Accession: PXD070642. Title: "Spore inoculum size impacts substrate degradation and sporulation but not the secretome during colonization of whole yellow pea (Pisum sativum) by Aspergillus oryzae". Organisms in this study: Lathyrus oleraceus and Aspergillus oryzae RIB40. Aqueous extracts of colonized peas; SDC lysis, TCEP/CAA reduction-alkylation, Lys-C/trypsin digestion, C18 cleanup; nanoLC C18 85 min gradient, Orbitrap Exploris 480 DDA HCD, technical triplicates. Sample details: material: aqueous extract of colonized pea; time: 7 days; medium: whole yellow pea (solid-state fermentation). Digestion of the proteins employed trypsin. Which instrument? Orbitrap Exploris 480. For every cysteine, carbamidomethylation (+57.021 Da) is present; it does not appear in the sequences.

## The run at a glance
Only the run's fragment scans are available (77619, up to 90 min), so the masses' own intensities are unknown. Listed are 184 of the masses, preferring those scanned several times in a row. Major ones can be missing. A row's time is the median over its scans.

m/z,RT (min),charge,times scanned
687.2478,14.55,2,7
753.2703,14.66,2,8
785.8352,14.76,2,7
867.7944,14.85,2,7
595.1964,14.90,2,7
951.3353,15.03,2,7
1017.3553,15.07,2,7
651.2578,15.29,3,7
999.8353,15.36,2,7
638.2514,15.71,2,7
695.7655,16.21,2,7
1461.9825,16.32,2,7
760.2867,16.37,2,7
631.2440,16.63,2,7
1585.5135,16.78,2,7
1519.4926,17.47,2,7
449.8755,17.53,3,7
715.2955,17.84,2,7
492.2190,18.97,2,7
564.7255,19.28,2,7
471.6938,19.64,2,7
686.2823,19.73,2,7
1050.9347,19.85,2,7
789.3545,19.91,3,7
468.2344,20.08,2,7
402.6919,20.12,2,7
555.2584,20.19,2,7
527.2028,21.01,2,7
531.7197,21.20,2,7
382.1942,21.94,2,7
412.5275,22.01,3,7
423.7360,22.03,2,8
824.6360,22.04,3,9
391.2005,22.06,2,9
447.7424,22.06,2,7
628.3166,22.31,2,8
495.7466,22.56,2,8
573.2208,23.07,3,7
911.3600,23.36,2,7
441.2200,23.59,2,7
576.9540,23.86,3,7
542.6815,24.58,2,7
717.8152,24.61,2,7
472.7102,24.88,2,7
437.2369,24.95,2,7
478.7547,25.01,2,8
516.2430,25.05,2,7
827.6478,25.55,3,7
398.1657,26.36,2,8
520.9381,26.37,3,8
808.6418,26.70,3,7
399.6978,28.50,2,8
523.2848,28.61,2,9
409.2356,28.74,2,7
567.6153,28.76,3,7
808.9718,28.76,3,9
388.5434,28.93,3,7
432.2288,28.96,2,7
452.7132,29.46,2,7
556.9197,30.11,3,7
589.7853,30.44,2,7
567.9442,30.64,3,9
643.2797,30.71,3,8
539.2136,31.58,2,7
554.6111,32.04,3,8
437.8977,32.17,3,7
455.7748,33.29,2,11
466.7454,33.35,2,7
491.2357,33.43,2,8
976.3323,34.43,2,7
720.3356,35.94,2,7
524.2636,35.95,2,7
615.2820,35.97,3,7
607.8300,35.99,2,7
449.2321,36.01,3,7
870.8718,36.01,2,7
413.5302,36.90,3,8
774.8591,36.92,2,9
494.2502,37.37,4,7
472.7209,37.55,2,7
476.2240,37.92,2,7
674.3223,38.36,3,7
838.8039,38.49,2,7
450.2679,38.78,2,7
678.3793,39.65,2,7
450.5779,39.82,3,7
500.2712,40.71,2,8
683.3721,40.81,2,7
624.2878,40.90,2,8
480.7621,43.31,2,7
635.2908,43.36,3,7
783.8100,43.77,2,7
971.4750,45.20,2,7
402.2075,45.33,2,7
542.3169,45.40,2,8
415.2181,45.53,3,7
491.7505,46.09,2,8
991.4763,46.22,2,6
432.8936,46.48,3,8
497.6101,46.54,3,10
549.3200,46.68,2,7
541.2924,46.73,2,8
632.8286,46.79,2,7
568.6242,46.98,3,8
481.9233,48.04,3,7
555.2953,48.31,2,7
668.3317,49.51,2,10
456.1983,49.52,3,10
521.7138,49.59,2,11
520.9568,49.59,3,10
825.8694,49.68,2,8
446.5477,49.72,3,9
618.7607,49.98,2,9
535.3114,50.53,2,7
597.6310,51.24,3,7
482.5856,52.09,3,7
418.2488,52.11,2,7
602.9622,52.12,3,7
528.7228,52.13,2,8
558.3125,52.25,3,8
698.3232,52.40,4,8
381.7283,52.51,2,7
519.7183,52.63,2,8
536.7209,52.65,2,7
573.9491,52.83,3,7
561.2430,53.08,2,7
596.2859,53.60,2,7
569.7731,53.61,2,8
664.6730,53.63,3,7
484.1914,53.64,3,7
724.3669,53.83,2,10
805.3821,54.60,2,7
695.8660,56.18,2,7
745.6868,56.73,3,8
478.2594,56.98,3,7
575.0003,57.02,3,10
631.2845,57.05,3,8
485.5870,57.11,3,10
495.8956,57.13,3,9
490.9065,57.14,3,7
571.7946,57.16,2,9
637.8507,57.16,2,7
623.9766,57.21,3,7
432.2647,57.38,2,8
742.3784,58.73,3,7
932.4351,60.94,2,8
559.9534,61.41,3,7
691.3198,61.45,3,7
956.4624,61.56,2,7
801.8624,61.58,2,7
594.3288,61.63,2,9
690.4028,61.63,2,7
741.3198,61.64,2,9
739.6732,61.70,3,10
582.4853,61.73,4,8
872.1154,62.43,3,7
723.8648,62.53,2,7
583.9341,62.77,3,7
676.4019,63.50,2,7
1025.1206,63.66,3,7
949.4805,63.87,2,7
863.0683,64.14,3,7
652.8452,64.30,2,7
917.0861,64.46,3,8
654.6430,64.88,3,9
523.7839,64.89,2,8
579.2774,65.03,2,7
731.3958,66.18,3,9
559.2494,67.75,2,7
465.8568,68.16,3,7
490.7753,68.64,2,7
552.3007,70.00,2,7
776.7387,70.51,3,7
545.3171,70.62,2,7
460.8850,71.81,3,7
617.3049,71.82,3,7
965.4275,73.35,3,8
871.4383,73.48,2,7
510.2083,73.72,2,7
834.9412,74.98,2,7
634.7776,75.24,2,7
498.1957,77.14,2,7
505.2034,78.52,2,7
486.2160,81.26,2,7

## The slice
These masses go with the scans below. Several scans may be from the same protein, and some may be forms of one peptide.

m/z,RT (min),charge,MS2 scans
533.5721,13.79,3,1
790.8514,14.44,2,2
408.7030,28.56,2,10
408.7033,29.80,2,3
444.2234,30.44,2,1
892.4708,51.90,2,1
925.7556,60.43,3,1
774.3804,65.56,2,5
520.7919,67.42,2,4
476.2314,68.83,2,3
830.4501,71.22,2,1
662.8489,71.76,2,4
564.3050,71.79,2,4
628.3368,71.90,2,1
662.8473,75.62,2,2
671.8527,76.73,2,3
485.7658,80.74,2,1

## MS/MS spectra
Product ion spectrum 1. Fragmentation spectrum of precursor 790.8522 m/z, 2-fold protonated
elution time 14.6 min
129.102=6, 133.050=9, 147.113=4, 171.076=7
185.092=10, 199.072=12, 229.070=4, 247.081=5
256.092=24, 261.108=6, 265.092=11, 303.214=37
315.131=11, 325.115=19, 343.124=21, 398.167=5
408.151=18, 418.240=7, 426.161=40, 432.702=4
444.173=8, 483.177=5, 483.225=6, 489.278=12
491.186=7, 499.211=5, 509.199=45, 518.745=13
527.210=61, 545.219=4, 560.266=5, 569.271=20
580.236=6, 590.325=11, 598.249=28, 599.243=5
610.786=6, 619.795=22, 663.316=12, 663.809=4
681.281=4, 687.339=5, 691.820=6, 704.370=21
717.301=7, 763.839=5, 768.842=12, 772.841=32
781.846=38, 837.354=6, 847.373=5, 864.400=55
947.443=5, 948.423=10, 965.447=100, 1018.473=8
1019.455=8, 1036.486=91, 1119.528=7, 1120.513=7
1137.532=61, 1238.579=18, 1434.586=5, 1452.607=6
Peak assignments:
147.113 y1 +K
303.214 y2 +R
418.240 y3 +D
489.278 y4 +A
590.325 y5 +T
704.370 y6 +N
864.400 y7 +C
432.702 y7++
965.447 y8 +T
483.225 y8++
1036.486 y9 +A
518.745 y9++
1137.532 y10 +T
569.271 y10++
1238.579 y11 +T
619.795 y11++
663.316 y12++ +S
691.820 y13++ +G
199.072 b2 +TD(-18.01)
256.092 b3 +G
343.124 b4 +S
444.173 b5 +T
545.219 b6 +T
717.301 b8 +AT
1434.586 b14
129.102 y1-H2O
687.339 y6-NH3
847.373 y7-NH3
947.443 y8-H2O
948.423 y8-NH3
1018.473 y9-H2O
1019.455 y9-NH3
1119.528 y10-H2O
1120.513 y10-NH3
560.266 y10-H2O++
610.786 y11-H2O++
325.115 b4-H2O
426.161 b5-H2O
527.210 b6-H2O
598.249 b7-H2O
171.076 a2
315.131 a4
781.846 prec-H2O++
What it could be:
1. TD(-18.01)GSTTATCNTADRK [0.50]
2. T(-18.01)DGSTTATCNTADRK [0.40]
Source protein: Alpha-amylase A type-3 (amy3, P0C1B4)

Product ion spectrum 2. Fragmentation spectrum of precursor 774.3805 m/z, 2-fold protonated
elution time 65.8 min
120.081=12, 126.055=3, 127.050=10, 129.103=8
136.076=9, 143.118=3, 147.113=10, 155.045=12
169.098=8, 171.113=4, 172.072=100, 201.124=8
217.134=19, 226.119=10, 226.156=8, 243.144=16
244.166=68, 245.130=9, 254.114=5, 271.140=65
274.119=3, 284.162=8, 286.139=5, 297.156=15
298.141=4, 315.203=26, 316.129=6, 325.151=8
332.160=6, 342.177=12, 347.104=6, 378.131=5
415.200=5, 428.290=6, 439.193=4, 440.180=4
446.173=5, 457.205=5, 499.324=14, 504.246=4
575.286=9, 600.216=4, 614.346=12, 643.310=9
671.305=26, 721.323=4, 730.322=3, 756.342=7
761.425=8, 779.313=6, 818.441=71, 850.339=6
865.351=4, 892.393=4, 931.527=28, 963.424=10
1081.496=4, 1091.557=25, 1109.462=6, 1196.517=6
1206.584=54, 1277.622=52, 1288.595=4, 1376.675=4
Peak assignments:
147.113 y1 +K
244.166 y2 +P
315.203 y3 +A
428.290 y4 +L
499.324 y5 +A
614.346 y6 +D
761.425 y7 +F
818.441 y8 +G
931.527 y9 +L
1091.557 y10 +C
1206.584 y11 +D
1277.622 y12 +A
172.072 b2 +GN
271.140 b3 +V
342.177 b4 +A
457.205 b5 +D
730.322 b7 +CL
129.103 y1-H2O
226.156 y2-H2O
155.045 b2-NH3
254.114 b3-NH3
325.151 b4-NH3
439.193 b5-H2O
440.180 b5-NH3
243.144 a3
143.118 internal VA-CO
169.098 internal AP
171.113 internal VA
286.139 internal VAD
347.104 internal ADC
446.173 internal VADC
120.081 imm F
What it could be:
1. GNVADCLGFDALAPK [0.99]
Source protein: DNA, SC005 (AO090005000897, Q2URB2)

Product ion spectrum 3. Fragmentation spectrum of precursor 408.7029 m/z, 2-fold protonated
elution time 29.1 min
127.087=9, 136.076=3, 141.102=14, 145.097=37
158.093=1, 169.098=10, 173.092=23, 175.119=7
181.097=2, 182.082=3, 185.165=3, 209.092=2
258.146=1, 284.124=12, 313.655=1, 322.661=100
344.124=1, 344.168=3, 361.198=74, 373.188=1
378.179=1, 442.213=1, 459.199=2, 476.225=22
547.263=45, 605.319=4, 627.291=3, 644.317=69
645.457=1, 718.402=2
Peak assignments:
175.119 y1 +R
361.198 y2 +W
476.225 y3 +D
547.263 y4 +A
644.317 y5 +P
322.661 y5++
373.188 y6++ +T
173.092 b2 +AT
158.093 y1-NH3
459.199 y3-NH3
627.291 y5-NH3
313.655 y5-H2O++
145.097 a2
141.102 internal PA-CO
169.098 internal PA
284.124 internal PAD
What it could be:
1. ATPADWR [0.99]
Source protein: Alpha-amylase A type-3 (amy3, P0C1B4) (or a close relative)

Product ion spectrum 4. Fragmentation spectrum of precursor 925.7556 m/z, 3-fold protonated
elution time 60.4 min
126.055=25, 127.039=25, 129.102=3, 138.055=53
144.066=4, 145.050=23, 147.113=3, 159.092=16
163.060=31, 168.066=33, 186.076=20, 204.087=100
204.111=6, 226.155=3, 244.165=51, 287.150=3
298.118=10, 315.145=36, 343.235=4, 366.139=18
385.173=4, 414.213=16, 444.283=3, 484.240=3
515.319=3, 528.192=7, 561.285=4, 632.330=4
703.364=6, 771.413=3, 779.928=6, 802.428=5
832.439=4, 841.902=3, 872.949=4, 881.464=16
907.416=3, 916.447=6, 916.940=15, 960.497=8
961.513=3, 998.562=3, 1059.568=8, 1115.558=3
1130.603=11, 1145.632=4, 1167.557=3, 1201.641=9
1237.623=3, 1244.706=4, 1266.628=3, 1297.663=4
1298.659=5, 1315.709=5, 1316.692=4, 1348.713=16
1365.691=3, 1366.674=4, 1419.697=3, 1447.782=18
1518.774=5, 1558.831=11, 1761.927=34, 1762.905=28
Peak assignments:
147.113 y1 +K
244.165 y2 +P
343.235 y3 +V
444.283 y4 +T
515.319 y5 +A
998.562 y10
1145.632 y11 +F
1244.706 y12 +V
315.145 b2 +WQ
414.213 b3 +V
561.285 b4 +F
703.364 b6 +AA
802.428 b7 +V
1115.558 b10 +QNA
129.102 y1-H2O
226.155 y2-H2O
298.118 b2-NH3
1297.663 b12-H2O
1298.659 b12-NH3
287.150 a2
138.055 oxonium HexNAc fragment
144.066 oxonium HexNAc fragment
168.066 oxonium HexNAc-2H2O
186.076 oxonium HexNAc-H2O
204.087 oxonium HexNAc
366.139 oxonium HexHexNAc
528.192 oxonium Hex2HexNAc
779.928 Y0++
881.464 Y1++
1558.831 Y0
1761.927 Y1
159.092 imm W
What it could be:
1. WQVFAAVQN(+1216.42)ATVPK [0.90]
Source protein: DNA, SC005 (AO090005000897, Q2URB2)

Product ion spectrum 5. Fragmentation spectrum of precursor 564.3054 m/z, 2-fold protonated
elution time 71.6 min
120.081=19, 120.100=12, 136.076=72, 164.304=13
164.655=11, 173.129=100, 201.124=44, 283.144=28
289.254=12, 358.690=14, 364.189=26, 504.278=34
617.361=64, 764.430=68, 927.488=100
Peak assignments:
504.278 y4
617.361 y5 +L
764.430 y6 +F
927.488 y7 +Y
201.124 b2 +SI
364.189 b3 +Y
173.129 a2
120.081 imm F
136.076 imm Y
What it could be:
1. SIYFLLTDR [0.99]
Source protein: Alpha-amylase A type-3 (amy3, P0C1B4) (or a close relative)

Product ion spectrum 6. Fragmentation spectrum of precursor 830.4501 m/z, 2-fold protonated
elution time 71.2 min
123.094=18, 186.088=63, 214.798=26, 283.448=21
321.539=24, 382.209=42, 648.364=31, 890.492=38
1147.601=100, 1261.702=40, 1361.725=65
Peak assignments:
648.364 y6
890.492 y8 +LE
1147.601 y11 +GEA
1361.725 y13 +TI
186.088 b2 +NA
382.209 b4-H2O
What it could be:
1. NAITIGEALETSALTR [0.90]
Source protein: SMP domain-containing protein (KIW84_061671, A0A9D4W4V1, Pisum sativum)

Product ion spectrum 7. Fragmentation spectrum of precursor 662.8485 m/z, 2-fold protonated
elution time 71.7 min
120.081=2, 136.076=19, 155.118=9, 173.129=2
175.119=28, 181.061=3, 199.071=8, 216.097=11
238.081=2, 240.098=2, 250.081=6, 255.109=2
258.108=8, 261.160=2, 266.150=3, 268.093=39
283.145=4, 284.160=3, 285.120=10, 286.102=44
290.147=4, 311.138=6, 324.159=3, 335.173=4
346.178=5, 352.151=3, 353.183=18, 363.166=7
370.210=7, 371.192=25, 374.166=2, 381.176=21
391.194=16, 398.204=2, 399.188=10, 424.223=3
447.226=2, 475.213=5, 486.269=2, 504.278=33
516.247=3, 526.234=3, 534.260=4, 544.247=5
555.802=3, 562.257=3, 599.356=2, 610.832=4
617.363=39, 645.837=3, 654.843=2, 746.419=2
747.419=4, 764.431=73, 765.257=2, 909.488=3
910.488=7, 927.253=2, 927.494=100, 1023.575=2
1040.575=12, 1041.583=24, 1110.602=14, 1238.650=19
Compared with scan 5, this peptide measures about 197.09 Da heavier. Shared peaks include that scan's y4, y5, y6 and y7. Moved by the same mass: that scan's b2 to 398.204 (b4 here).
Peak assignments:
175.119 y1 +R
290.147 y2 +D
391.194 y3 +T
504.278 y4 +L
617.363 y5 +L
764.431 y6 +F
927.494 y7 +Y
1040.575 y8 +I
216.097 b2 +SQ
285.120 b3 +S(-18.01)
398.204 b4 +I
374.166 y3-NH3
486.269 y4-H2O
599.356 y5-H2O
746.419 y6-H2O
909.488 y7-H2O
199.071 b2-NH3
268.093 b3-NH3
381.176 b4-NH3
370.210 a4
261.160 internal FL
283.145 internal YF-CO
311.138 internal YF
346.178 internal S(-18.01)IY
424.223 internal IYF
120.081 imm F
136.076 imm Y
What it could be:
1. SQS(-18.01)IYFLLTDR [0.85]
Source protein: Alpha-amylase A type-3 (amy3, P0C1B4) (or a close relative)

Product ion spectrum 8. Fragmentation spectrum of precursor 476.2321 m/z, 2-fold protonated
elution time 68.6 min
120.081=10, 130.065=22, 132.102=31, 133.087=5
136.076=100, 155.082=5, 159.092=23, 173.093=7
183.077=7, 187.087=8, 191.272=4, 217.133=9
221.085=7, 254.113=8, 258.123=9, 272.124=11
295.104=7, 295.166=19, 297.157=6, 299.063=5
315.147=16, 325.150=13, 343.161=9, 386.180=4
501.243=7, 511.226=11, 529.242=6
Peak assignments:
132.102 y1 +I
295.166 y2 +Y
272.124 b3 +EAA
343.161 b4 +A
529.242 b5 +W
183.077 b2-H2O
254.113 b3-H2O
325.150 b4-H2O
511.226 b5-H2O
173.093 a2
501.243 a5
258.123 internal AW
315.147 internal WQ
386.180 internal AWQ
136.076 imm Y
159.092 imm W
What it could be:
1. EAAAWQYI [0.99]
Source protein: DNA, SC005 (AO090005000897, Q2URB2)

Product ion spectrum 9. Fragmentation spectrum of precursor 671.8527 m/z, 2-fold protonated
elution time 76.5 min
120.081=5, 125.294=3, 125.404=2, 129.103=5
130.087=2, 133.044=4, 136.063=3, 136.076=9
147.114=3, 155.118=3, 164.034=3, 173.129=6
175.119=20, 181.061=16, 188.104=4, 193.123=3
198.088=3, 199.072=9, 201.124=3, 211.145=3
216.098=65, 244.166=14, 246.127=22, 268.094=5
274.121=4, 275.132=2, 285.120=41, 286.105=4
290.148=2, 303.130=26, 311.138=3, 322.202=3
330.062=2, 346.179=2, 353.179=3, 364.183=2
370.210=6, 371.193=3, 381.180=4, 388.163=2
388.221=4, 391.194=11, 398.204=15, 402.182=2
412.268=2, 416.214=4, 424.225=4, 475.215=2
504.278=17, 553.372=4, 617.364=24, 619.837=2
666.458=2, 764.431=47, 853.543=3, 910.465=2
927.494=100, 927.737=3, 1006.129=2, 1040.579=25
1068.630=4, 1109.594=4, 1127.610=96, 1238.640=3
Relative to scan 7, the neutral mass is about 18.01 Da heavier. The peaks in common include scan 7's y1, y2, y3, y4, y5, y6, y7 and y8. Moved by the same mass: that scan's b3 to 303.130, b4 to 416.214.
Peak assignments:
175.119 y1 +R
290.148 y2 +D
391.194 y3 +T
504.278 y4 +L
617.364 y5 +L
764.431 y6 +F
927.494 y7 +Y
1040.579 y8 +I
1127.610 y9 +S
216.098 b2 +SQ
303.130 b3 +S
416.214 b4 +I
910.465 y7-NH3
1109.594 y9-H2O
1238.640 y10-NH3
198.088 b2-H2O
199.072 b2-NH3
285.120 b3-H2O
286.105 b3-NH3
398.204 b4-H2O
188.104 a2
275.132 a3
388.221 a4
173.129 internal SI-CO
201.124 internal SI
311.138 internal YF
424.225 internal IYF
120.081 imm F
136.076 imm Y
What it could be:
1. SQSIYFLLTDR [0.99]
Source protein: Alpha-amylase A type-3 (amy3, P0C1B4) (or a close relative)

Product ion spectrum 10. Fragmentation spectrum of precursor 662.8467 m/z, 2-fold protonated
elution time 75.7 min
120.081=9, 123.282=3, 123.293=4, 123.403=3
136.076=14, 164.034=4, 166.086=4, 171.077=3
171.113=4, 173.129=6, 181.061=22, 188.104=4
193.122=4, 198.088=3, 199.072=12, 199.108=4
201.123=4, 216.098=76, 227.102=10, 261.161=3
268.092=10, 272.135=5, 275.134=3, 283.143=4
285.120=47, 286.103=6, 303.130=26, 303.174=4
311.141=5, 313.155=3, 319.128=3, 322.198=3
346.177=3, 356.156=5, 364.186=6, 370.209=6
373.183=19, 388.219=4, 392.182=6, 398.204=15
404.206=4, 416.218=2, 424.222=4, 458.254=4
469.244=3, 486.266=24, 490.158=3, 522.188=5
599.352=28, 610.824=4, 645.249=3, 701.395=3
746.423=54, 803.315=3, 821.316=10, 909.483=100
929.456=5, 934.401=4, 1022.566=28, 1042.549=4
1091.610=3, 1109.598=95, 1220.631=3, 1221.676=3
Relative to scan 9, the neutral mass is about 18.01 Da lighter. The peaks in common include scan 9's b2, b3 and b4. Moved by the same mass: that scan's y2 to 272.135, y3 to 373.183, y4 to 486.266, y5 to 599.352, y6 to 746.423.
Peak assignments:
272.135 y2 +D(-18.01)R
373.183 y3 +T
486.266 y4 +L
599.352 y5 +L
746.423 y6 +F
909.483 y7 +Y
1022.566 y8 +I
1109.598 y9 +S
216.098 b2 +SQ
303.130 b3 +S
416.218 b4 +I
356.156 y3-NH3
469.244 y4-NH3
1220.631 y10-NH3
610.824 y10-NH3++
198.088 b2-H2O
199.072 b2-NH3
285.120 b3-H2O
286.103 b3-NH3
398.204 b4-H2O
188.104 a2
275.134 a3
388.219 a4
173.129 internal SI-CO
201.123 internal SI
261.161 internal FL
283.143 internal YF-CO
311.141 internal YF
346.177 internal SIY-H2O
364.186 internal SIY
424.222 internal IYF
120.081 imm F
136.076 imm Y
What it could be:
1. SQSIYFLLTD(-18.01)R [0.80]
2. SQSIYFLLT(-18.01)DR [0.05]
Source protein: Alpha-amylase A type-3 (amy3, P0C1B4) (or a close relative)

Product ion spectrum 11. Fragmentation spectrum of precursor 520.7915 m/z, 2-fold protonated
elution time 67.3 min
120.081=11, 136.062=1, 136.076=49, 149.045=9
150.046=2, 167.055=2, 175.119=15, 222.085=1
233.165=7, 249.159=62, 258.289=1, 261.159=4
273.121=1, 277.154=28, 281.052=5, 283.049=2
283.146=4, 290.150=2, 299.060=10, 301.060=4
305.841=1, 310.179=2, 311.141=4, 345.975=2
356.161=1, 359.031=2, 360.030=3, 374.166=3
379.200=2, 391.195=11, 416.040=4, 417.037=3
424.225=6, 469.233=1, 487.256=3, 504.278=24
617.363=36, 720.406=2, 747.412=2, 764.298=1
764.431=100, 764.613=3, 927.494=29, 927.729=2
Relative to scan 5, this peptide measures about 87.03 Da lighter. Shared peaks include scan 5's y4, y5, y6 and y7. Moved by the same mass: that scan's b3 to 277.154 (b2 here).
Peak assignments:
175.119 y1 +R
391.195 y3 +TD
504.278 y4 +L
617.363 y5 +L
764.431 y6 +F
927.494 y7 +Y
277.154 b2 +IY
424.225 b3 +F
273.121 y2-NH3
374.166 y3-NH3
487.256 y4-NH3
249.159 a2
233.165 internal FL-CO
261.159 internal FL
283.146 internal YF-CO
311.141 internal YF
120.081 imm F
136.076 imm Y
What it could be:
1. IYFLLTDR [0.99]
Source protein: Alpha-amylase A type-3 (amy3, P0C1B4) (or a close relative)

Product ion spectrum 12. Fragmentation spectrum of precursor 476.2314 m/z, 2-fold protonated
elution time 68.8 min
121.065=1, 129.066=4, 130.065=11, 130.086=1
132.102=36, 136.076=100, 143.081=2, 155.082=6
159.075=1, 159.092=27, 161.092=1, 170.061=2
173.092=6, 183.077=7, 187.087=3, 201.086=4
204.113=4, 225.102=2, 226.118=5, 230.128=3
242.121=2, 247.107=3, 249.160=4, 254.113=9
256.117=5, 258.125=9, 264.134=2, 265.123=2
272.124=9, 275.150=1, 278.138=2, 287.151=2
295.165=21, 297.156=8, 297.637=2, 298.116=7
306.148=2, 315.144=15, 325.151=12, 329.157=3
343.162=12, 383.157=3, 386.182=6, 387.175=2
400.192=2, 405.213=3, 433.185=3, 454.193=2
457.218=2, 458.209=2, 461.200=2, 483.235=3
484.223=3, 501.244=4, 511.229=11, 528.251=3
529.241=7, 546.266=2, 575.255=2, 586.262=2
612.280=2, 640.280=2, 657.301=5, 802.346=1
Same precursor as scan 8 and at about the same time. Shared peaks include scan 8's b3, b4, b5, y1 and y2.
Peak assignments:
132.102 y1 +I
295.165 y2 +Y
201.086 b2 +EA
272.124 b3 +A
343.162 b4 +A
529.241 b5 +W
657.301 b6 +Q
405.213 y3-H2O
183.077 b2-H2O
254.113 b3-H2O
325.151 b4-H2O
511.229 b5-H2O
802.346 b7-H2O
173.092 a2
501.244 a5
143.081 internal AA
230.128 internal AW-CO
258.125 internal AW
287.151 internal WQ-CO
315.144 internal WQ
386.182 internal AWQ
457.218 internal AAWQ
136.076 imm Y
159.092 imm W
What it could be:
1. EAAAWQYI [0.99]
Source protein: DNA, SC005 (AO090005000897, Q2URB2)

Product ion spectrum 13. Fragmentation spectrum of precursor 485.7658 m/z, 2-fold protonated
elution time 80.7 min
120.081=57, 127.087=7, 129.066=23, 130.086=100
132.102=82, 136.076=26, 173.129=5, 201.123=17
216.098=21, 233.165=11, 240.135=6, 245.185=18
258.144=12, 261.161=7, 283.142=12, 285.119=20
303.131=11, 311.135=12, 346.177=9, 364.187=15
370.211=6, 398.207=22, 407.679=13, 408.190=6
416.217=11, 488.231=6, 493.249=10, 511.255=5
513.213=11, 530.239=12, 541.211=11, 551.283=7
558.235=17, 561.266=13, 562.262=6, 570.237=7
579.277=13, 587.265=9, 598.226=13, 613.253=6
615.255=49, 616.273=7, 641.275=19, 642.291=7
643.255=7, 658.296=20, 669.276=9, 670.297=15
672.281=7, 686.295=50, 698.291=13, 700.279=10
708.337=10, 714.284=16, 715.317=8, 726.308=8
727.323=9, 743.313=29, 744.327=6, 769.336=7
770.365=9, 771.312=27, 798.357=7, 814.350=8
Against scan 9, this peptide measures about 372.17 Da lighter. Shared peaks include that scan's b2, b3 and b4. Shifted by that mass: scan 9's y4 to 132.102 (y1 here), y5 to 245.185 (y2 here).
Peak assignments:
132.102 y1 +L
245.185 y2 +L
216.098 b2 +SQ
303.131 b3 +S
416.217 b4 +I
579.277 b5 +Y
285.119 b3-H2O
398.207 b4-H2O
561.266 b5-H2O
708.337 b6-H2O
551.283 a5
346.177 internal SIY-H2O
364.187 internal SIY
511.255 internal SIYF
120.081 imm F
136.076 imm Y
What it could be:
1. SQSIYFLL [0.99]
Source protein: Alpha-amylase A type-3 (amy3, P0C1B4) (or a close relative)

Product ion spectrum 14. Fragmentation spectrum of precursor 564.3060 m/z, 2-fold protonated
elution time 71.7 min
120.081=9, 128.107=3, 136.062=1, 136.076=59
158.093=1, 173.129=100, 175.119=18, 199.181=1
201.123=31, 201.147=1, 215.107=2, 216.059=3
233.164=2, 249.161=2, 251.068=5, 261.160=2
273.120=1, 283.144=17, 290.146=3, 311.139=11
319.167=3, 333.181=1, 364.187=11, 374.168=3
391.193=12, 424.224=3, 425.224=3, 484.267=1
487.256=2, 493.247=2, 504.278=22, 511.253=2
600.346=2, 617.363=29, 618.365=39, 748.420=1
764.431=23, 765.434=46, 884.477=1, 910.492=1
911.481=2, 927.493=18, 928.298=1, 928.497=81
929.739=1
The same precursor as scan 5 and at about the same time. The peaks in common include that scan's b2, b3, y4, y5, y6 and y7.
Peak assignments:
175.119 y1 +R
290.146 y2 +D
391.193 y3 +T
504.278 y4 +L
617.363 y5 +L
764.431 y6 +F
927.493 y7 +Y
201.123 b2 +SI
364.187 b3 +Y
511.253 b4 +F
158.093 y1-NH3
273.120 y2-NH3
374.168 y3-NH3
487.256 y4-NH3
493.247 b4-H2O
173.129 a2
233.164 internal FL-CO
261.160 internal FL
283.144 internal YF-CO
311.139 internal YF
424.224 internal IYF
120.081 imm F
136.076 imm Y
What it could be:
1. SIYFLLTDR [0.99]
Source protein: Alpha-amylase A type-3 (amy3, P0C1B4) (or a close relative)

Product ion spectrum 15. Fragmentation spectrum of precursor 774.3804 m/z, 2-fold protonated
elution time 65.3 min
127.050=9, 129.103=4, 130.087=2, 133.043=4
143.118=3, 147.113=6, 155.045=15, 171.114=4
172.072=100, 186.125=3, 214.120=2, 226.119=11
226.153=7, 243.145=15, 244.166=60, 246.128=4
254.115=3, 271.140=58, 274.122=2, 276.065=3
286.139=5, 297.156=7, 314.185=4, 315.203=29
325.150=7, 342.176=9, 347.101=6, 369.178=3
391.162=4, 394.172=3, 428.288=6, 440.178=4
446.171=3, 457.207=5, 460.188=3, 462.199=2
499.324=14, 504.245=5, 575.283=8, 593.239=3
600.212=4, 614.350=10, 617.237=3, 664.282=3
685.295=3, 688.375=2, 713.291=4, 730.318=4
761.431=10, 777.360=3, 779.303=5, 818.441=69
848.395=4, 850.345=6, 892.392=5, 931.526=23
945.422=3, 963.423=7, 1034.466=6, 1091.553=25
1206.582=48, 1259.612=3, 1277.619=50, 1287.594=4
The same precursor as scan 2 and at about the same time. The peaks in common include scan 2's y4, y5, y6, y8, y9, y10, y11 and y12.
Peak assignments:
147.113 y1 +K
244.166 y2 +P
315.203 y3 +A
428.288 y4 +L
499.324 y5 +A
614.350 y6 +D
818.441 y8 +GF
931.526 y9 +L
1091.553 y10 +C
1206.582 y11 +D
1277.619 y12 +A
172.072 b2 +GN
271.140 b3 +V
342.176 b4 +A
457.207 b5 +D
617.237 b6 +C
730.318 b7 +L
129.103 y1-H2O
130.087 y1-NH3
226.153 y2-H2O
1259.612 y12-H2O
155.045 b2-NH3
254.115 b3-NH3
325.150 b4-NH3
440.178 b5-NH3
600.212 b6-NH3
713.291 b7-NH3
243.145 a3
314.185 a4
143.118 internal VA-CO
171.114 internal VA
186.125 internal NV-CO
214.120 internal NV
246.128 internal CL-CO
274.122 internal CL
276.065 internal DC
286.139 internal VAD
347.101 internal ADC
391.162 internal GFDA
446.171 internal VADC
460.188 internal ADCL
133.043 imm C(cam)
What it could be:
1. GNVADCLGFDALAPK [0.99]
Source protein: DNA, SC005 (AO090005000897, Q2URB2)

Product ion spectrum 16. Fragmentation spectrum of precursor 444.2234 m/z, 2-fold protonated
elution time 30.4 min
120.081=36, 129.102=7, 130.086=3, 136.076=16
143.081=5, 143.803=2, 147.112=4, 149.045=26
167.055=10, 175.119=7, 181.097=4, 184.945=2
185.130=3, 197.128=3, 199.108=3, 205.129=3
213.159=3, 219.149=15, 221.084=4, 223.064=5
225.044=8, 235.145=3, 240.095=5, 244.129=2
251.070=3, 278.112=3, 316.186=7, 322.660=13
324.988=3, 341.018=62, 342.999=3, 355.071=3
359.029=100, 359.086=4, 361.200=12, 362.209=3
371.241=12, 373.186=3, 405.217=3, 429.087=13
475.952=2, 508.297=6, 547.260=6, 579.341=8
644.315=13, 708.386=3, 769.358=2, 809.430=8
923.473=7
Relative to scan 3, this peptide measures about 71.04 Da heavier. Shared peaks include that scan's y1, y2, y4, y5, y5++ and y6++. Shifted by that mass: scan 3's b2 to 244.129 (b3 here).
Peak assignments:
175.119 y1 +R
361.200 y2 +W
547.260 y4 +AD
644.315 y5 +P
322.660 y5++
373.186 y6++ +T
143.081 b2 +AA
244.129 b3 +T
What it could be:
1. AATPADWR [0.75]
Source protein: Alpha-amylase A type-3 (amy3, P0C1B4) (or a close relative), if the peptide is right

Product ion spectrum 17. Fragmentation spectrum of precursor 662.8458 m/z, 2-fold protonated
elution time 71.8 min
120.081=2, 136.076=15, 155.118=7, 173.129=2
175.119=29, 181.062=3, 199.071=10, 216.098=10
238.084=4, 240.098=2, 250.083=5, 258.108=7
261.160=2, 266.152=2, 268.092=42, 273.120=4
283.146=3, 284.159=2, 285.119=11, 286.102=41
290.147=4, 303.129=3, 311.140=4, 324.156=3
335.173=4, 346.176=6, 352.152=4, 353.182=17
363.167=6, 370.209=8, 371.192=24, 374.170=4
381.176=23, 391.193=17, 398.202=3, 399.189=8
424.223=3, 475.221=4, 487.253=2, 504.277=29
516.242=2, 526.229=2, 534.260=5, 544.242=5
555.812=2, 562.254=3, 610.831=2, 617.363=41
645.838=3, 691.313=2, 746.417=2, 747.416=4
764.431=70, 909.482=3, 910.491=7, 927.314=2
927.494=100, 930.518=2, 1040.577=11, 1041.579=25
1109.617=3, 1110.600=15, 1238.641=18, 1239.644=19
The same precursor as scan 7 and at about the same time. The peaks in common include that scan's y1, y2, y3, y4, y5, y6, y7 and y8.
Peak assignments:
175.119 y1 +R
290.147 y2 +D
391.193 y3 +T
504.277 y4 +L
617.363 y5 +L
764.431 y6 +F
927.494 y7 +Y
1040.577 y8 +I
216.098 b2 +SQ
285.119 b3 +S(-18.01)
398.202 b4 +I
273.120 y2-NH3
374.170 y3-NH3
487.253 y4-NH3
746.417 y6-H2O
909.482 y7-H2O
199.071 b2-NH3
268.092 b3-NH3
381.176 b4-NH3
544.242 b5-NH3
691.313 b6-NH3
370.209 a4
261.160 internal FL
283.146 internal YF-CO
311.140 internal YF
346.176 internal S(-18.01)IY
424.223 internal IYF
120.081 imm F
136.076 imm Y
What it could be:
1. SQS(-18.01)IYFLLTDR [0.65]
2. QSS(-18.01)IYFLLTDR [0.20]
Source protein: Alpha-amylase A type-3 (amy3, P0C1B4) (or a close relative), if the peptide is right

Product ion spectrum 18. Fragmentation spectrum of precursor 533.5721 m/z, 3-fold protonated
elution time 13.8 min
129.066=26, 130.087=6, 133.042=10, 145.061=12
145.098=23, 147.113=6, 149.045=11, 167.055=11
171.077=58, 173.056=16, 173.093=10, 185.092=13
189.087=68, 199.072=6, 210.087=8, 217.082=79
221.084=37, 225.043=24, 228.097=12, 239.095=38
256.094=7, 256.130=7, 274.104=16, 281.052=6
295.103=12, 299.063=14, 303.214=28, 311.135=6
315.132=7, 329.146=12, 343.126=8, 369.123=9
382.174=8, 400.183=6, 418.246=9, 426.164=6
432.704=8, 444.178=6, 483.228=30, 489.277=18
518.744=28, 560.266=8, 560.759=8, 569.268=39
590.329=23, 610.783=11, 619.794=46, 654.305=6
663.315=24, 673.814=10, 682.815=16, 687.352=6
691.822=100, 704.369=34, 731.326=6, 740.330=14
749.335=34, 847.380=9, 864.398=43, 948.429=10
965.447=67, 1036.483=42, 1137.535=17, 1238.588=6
Peak assignments:
147.113 y1 +K
303.214 y2 +R
418.246 y3 +D
489.277 y4 +A
590.329 y5 +T
704.369 y6 +N
864.398 y7 +C
432.704 y7++
965.447 y8 +T
483.228 y8++
1036.483 y9 +A
518.744 y9++
1137.535 y10 +T
569.268 y10++
1238.588 y11 +T
619.794 y11++
663.315 y12++ +S
691.822 y13++ +G
749.335 y14++ +D
217.082 b2 +TD
274.104 b3 +G
130.087 y1-NH3
687.352 y6-NH3
847.380 y7-NH3
948.429 y8-NH3
560.266 y10-H2O++
560.759 y10-NH3++
610.783 y11-H2O++
654.305 y12-H2O++
682.815 y13-H2O++
740.330 y14-H2O++
199.072 b2-H2O
256.094 b3-H2O
343.126 b4-H2O
444.178 b5-H2O
189.087 a2
145.061 internal GS
145.098 internal TA-CO
173.056 internal DG
173.093 internal TA
133.042 imm C(cam)
What it could be:
1. TDGSTTATCNTADRK [0.99]
Source protein: Alpha-amylase A type-3 (amy3, P0C1B4)

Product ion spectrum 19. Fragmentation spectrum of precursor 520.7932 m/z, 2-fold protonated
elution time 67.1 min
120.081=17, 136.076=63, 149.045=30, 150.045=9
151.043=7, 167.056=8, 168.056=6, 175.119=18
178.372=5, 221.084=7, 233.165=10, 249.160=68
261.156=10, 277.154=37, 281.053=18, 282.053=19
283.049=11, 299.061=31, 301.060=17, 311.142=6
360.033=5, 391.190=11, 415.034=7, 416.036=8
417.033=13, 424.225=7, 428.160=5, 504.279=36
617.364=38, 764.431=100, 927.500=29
Same precursor as scan 11 and at about the same time. Recurring here: that scan's b2, b3, y1, y4, y5, y6 and y7.
Peak assignments:
175.119 y1 +R
504.279 y4 +LTD
617.364 y5 +L
764.431 y6 +F
927.500 y7 +Y
277.154 b2 +IY
424.225 b3 +F
249.160 a2
311.142 internal YF
120.081 imm F
136.076 imm Y
What it could be:
1. IYFLLTDR [0.99]
Source protein: Alpha-amylase A type-3 (amy3, P0C1B4) (or a close relative)

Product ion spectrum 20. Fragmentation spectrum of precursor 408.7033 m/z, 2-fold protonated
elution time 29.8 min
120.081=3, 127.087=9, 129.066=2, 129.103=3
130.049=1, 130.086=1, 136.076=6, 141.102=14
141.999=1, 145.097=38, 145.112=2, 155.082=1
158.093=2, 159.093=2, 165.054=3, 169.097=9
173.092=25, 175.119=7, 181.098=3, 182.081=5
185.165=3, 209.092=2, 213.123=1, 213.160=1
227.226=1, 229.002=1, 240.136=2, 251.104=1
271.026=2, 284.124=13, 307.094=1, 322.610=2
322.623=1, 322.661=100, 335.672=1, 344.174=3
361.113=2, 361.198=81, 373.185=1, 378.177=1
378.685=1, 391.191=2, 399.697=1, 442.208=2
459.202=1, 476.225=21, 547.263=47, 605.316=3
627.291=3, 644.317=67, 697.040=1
The same precursor as scan 3. Recurring here: scan 3's b2, y1, y2, y3, y4, y5, y5++ and y6++.
Peak assignments:
175.119 y1 +R
361.198 y2 +W
476.225 y3 +D
547.263 y4 +A
644.317 y5 +P
322.661 y5++
373.185 y6++ +T
173.092 b2 +AT
158.093 y1-NH3
344.174 y2-NH3
459.202 y3-NH3
627.291 y5-NH3
155.082 b2-H2O
145.097 a2
399.697 prec-H2O++
141.102 internal PA-CO
169.097 internal PA
284.124 internal PAD
159.093 imm W
What it could be:
1. ATPADWR [0.99]
Source protein: Alpha-amylase A type-3 (amy3, P0C1B4) (or a close relative)

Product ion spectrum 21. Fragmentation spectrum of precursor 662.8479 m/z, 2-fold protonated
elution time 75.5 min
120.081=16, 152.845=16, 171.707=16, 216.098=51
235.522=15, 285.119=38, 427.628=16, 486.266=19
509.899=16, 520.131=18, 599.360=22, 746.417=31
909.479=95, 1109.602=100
Peak assignments:
486.266 y4
599.360 y5 +L
746.417 y6 +F
909.479 y7 +Y
1109.602 y9 +SI
216.098 b2 +SQ
285.119 b3-H2O
120.081 imm F
What it could be:
1. SQSIYFLLTD(-18.01)R [0.45]
2. SQSIYFLLT(-18.01)DR [0.40]
Source protein: Alpha-amylase A type-3 (amy3, P0C1B4) (or a close relative)

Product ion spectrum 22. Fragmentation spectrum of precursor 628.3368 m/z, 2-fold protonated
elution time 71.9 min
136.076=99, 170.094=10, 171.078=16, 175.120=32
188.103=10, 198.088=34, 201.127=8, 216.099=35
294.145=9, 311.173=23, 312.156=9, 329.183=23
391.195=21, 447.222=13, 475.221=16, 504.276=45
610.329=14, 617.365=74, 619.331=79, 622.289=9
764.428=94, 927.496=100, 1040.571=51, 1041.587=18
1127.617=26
Compared with scan 9, the neutral mass is about 87.03 Da lighter. The peaks in common include scan 9's y1, y3, y4, y5, y6, y7 and y9. Shifted by that mass: that scan's b3 to 216.099 (b2 here), b4 to 329.183 (b3 here).
Peak assignments:
175.120 y1 +R
391.195 y3 +TD
504.276 y4 +L
617.365 y5 +L
764.428 y6 +F
927.496 y7 +Y
1127.617 y9 +SI
216.099 b2 +QS
329.183 b3 +I
198.088 b2-H2O
311.173 b3-H2O
312.156 b3-NH3
475.221 b4-NH3
622.289 b5-NH3
188.103 a2
619.331 prec-H2O++
136.076 imm Y
What it could be:
1. QSIYFLLTDR [0.99]
Source protein: Alpha-amylase A type-3 (amy3, P0C1B4) (or a close relative)

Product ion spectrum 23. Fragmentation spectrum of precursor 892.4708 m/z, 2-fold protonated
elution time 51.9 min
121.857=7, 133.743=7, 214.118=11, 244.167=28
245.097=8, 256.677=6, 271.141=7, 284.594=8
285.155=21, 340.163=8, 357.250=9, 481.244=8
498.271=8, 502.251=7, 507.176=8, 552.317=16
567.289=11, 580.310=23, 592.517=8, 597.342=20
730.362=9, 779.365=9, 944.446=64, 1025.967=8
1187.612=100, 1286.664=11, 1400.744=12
Peak assignments:
244.167 y2 +PK
1187.612 y11
1286.664 y12 +V
1400.744 y13 +N
285.155 b3 +GLN
498.271 b5 +VN
597.342 b6 +V
481.244 b5-NH3
580.310 b6-NH3
214.118 internal NV
340.163 internal PGGQ
567.289 internal PGGQQV
What it could be:
1. GLNVNVPGGQQVYVDPK [0.90]
Source protein: DNA, SC005 (AO090005000897, Q2URB2)

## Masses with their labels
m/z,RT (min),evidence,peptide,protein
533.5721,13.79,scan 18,TDGSTTATCNTADRK,amy3
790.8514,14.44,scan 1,TD(-18.01)GSTTATCNTADRK (site uncertain),amy3
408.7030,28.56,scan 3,ATPADWR,amy3 (or a close relative)
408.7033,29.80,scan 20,ATPADWR,amy3 (or a close relative)
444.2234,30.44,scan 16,AATPADWR (uncertain),"amy3 (or a close relative), if the peptide is right"
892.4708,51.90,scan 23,GLNVNVPGGQQVYVDPK,"DNA, SC005 (Q2URB2)"
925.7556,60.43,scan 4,WQVFAAVQN(+1216.42)ATVPK,"DNA, SC005 (Q2URB2)"
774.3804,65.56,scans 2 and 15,GNVADCLGFDALAPK,"DNA, SC005 (Q2URB2)"
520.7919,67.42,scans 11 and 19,IYFLLTDR,amy3 (or a close relative)
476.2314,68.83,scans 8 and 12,EAAAWQYI,"DNA, SC005 (Q2URB2)"
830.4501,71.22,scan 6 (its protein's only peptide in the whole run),NAITIGEALETSALTR,SMP domain-containing protein (A0A9D4W4V1) (rests on one peptide)
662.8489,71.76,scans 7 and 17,SQS(-18.01)IYFLLTDR,amy3 (or a close relative)
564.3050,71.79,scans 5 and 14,SIYFLLTDR,amy3 (or a close relative)
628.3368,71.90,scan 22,QSIYFLLTDR,amy3 (or a close relative)
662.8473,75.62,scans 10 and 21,SQSIYFLLTD(-18.01)R (site uncertain),amy3 (or a close relative)
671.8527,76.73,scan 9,SQSIYFLLTDR,amy3 (or a close relative)
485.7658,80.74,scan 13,SQSIYFLL,amy3 (or a close relative)

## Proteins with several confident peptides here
- Scans 1, 3, 5, 7, 9, 10, 11, 13, 14, 18, 19, 20, 21 and 22: 7 peptides of Alpha-amylase A type-3 (amy3, P0C1B4). These scans cover residues 22-39 and 43-57 of its 499 residues. 6 of the peptides could also come from a close relative. Scans 16 and 17 may belong here too.
- Scans 2, 4, 8, 12, 15 and 23: 4 peptides of DNA, SC005 (AO090005000897, Q2URB2). These scans cover residues 82-98, 151-179 and 183-190 of its 190 residues.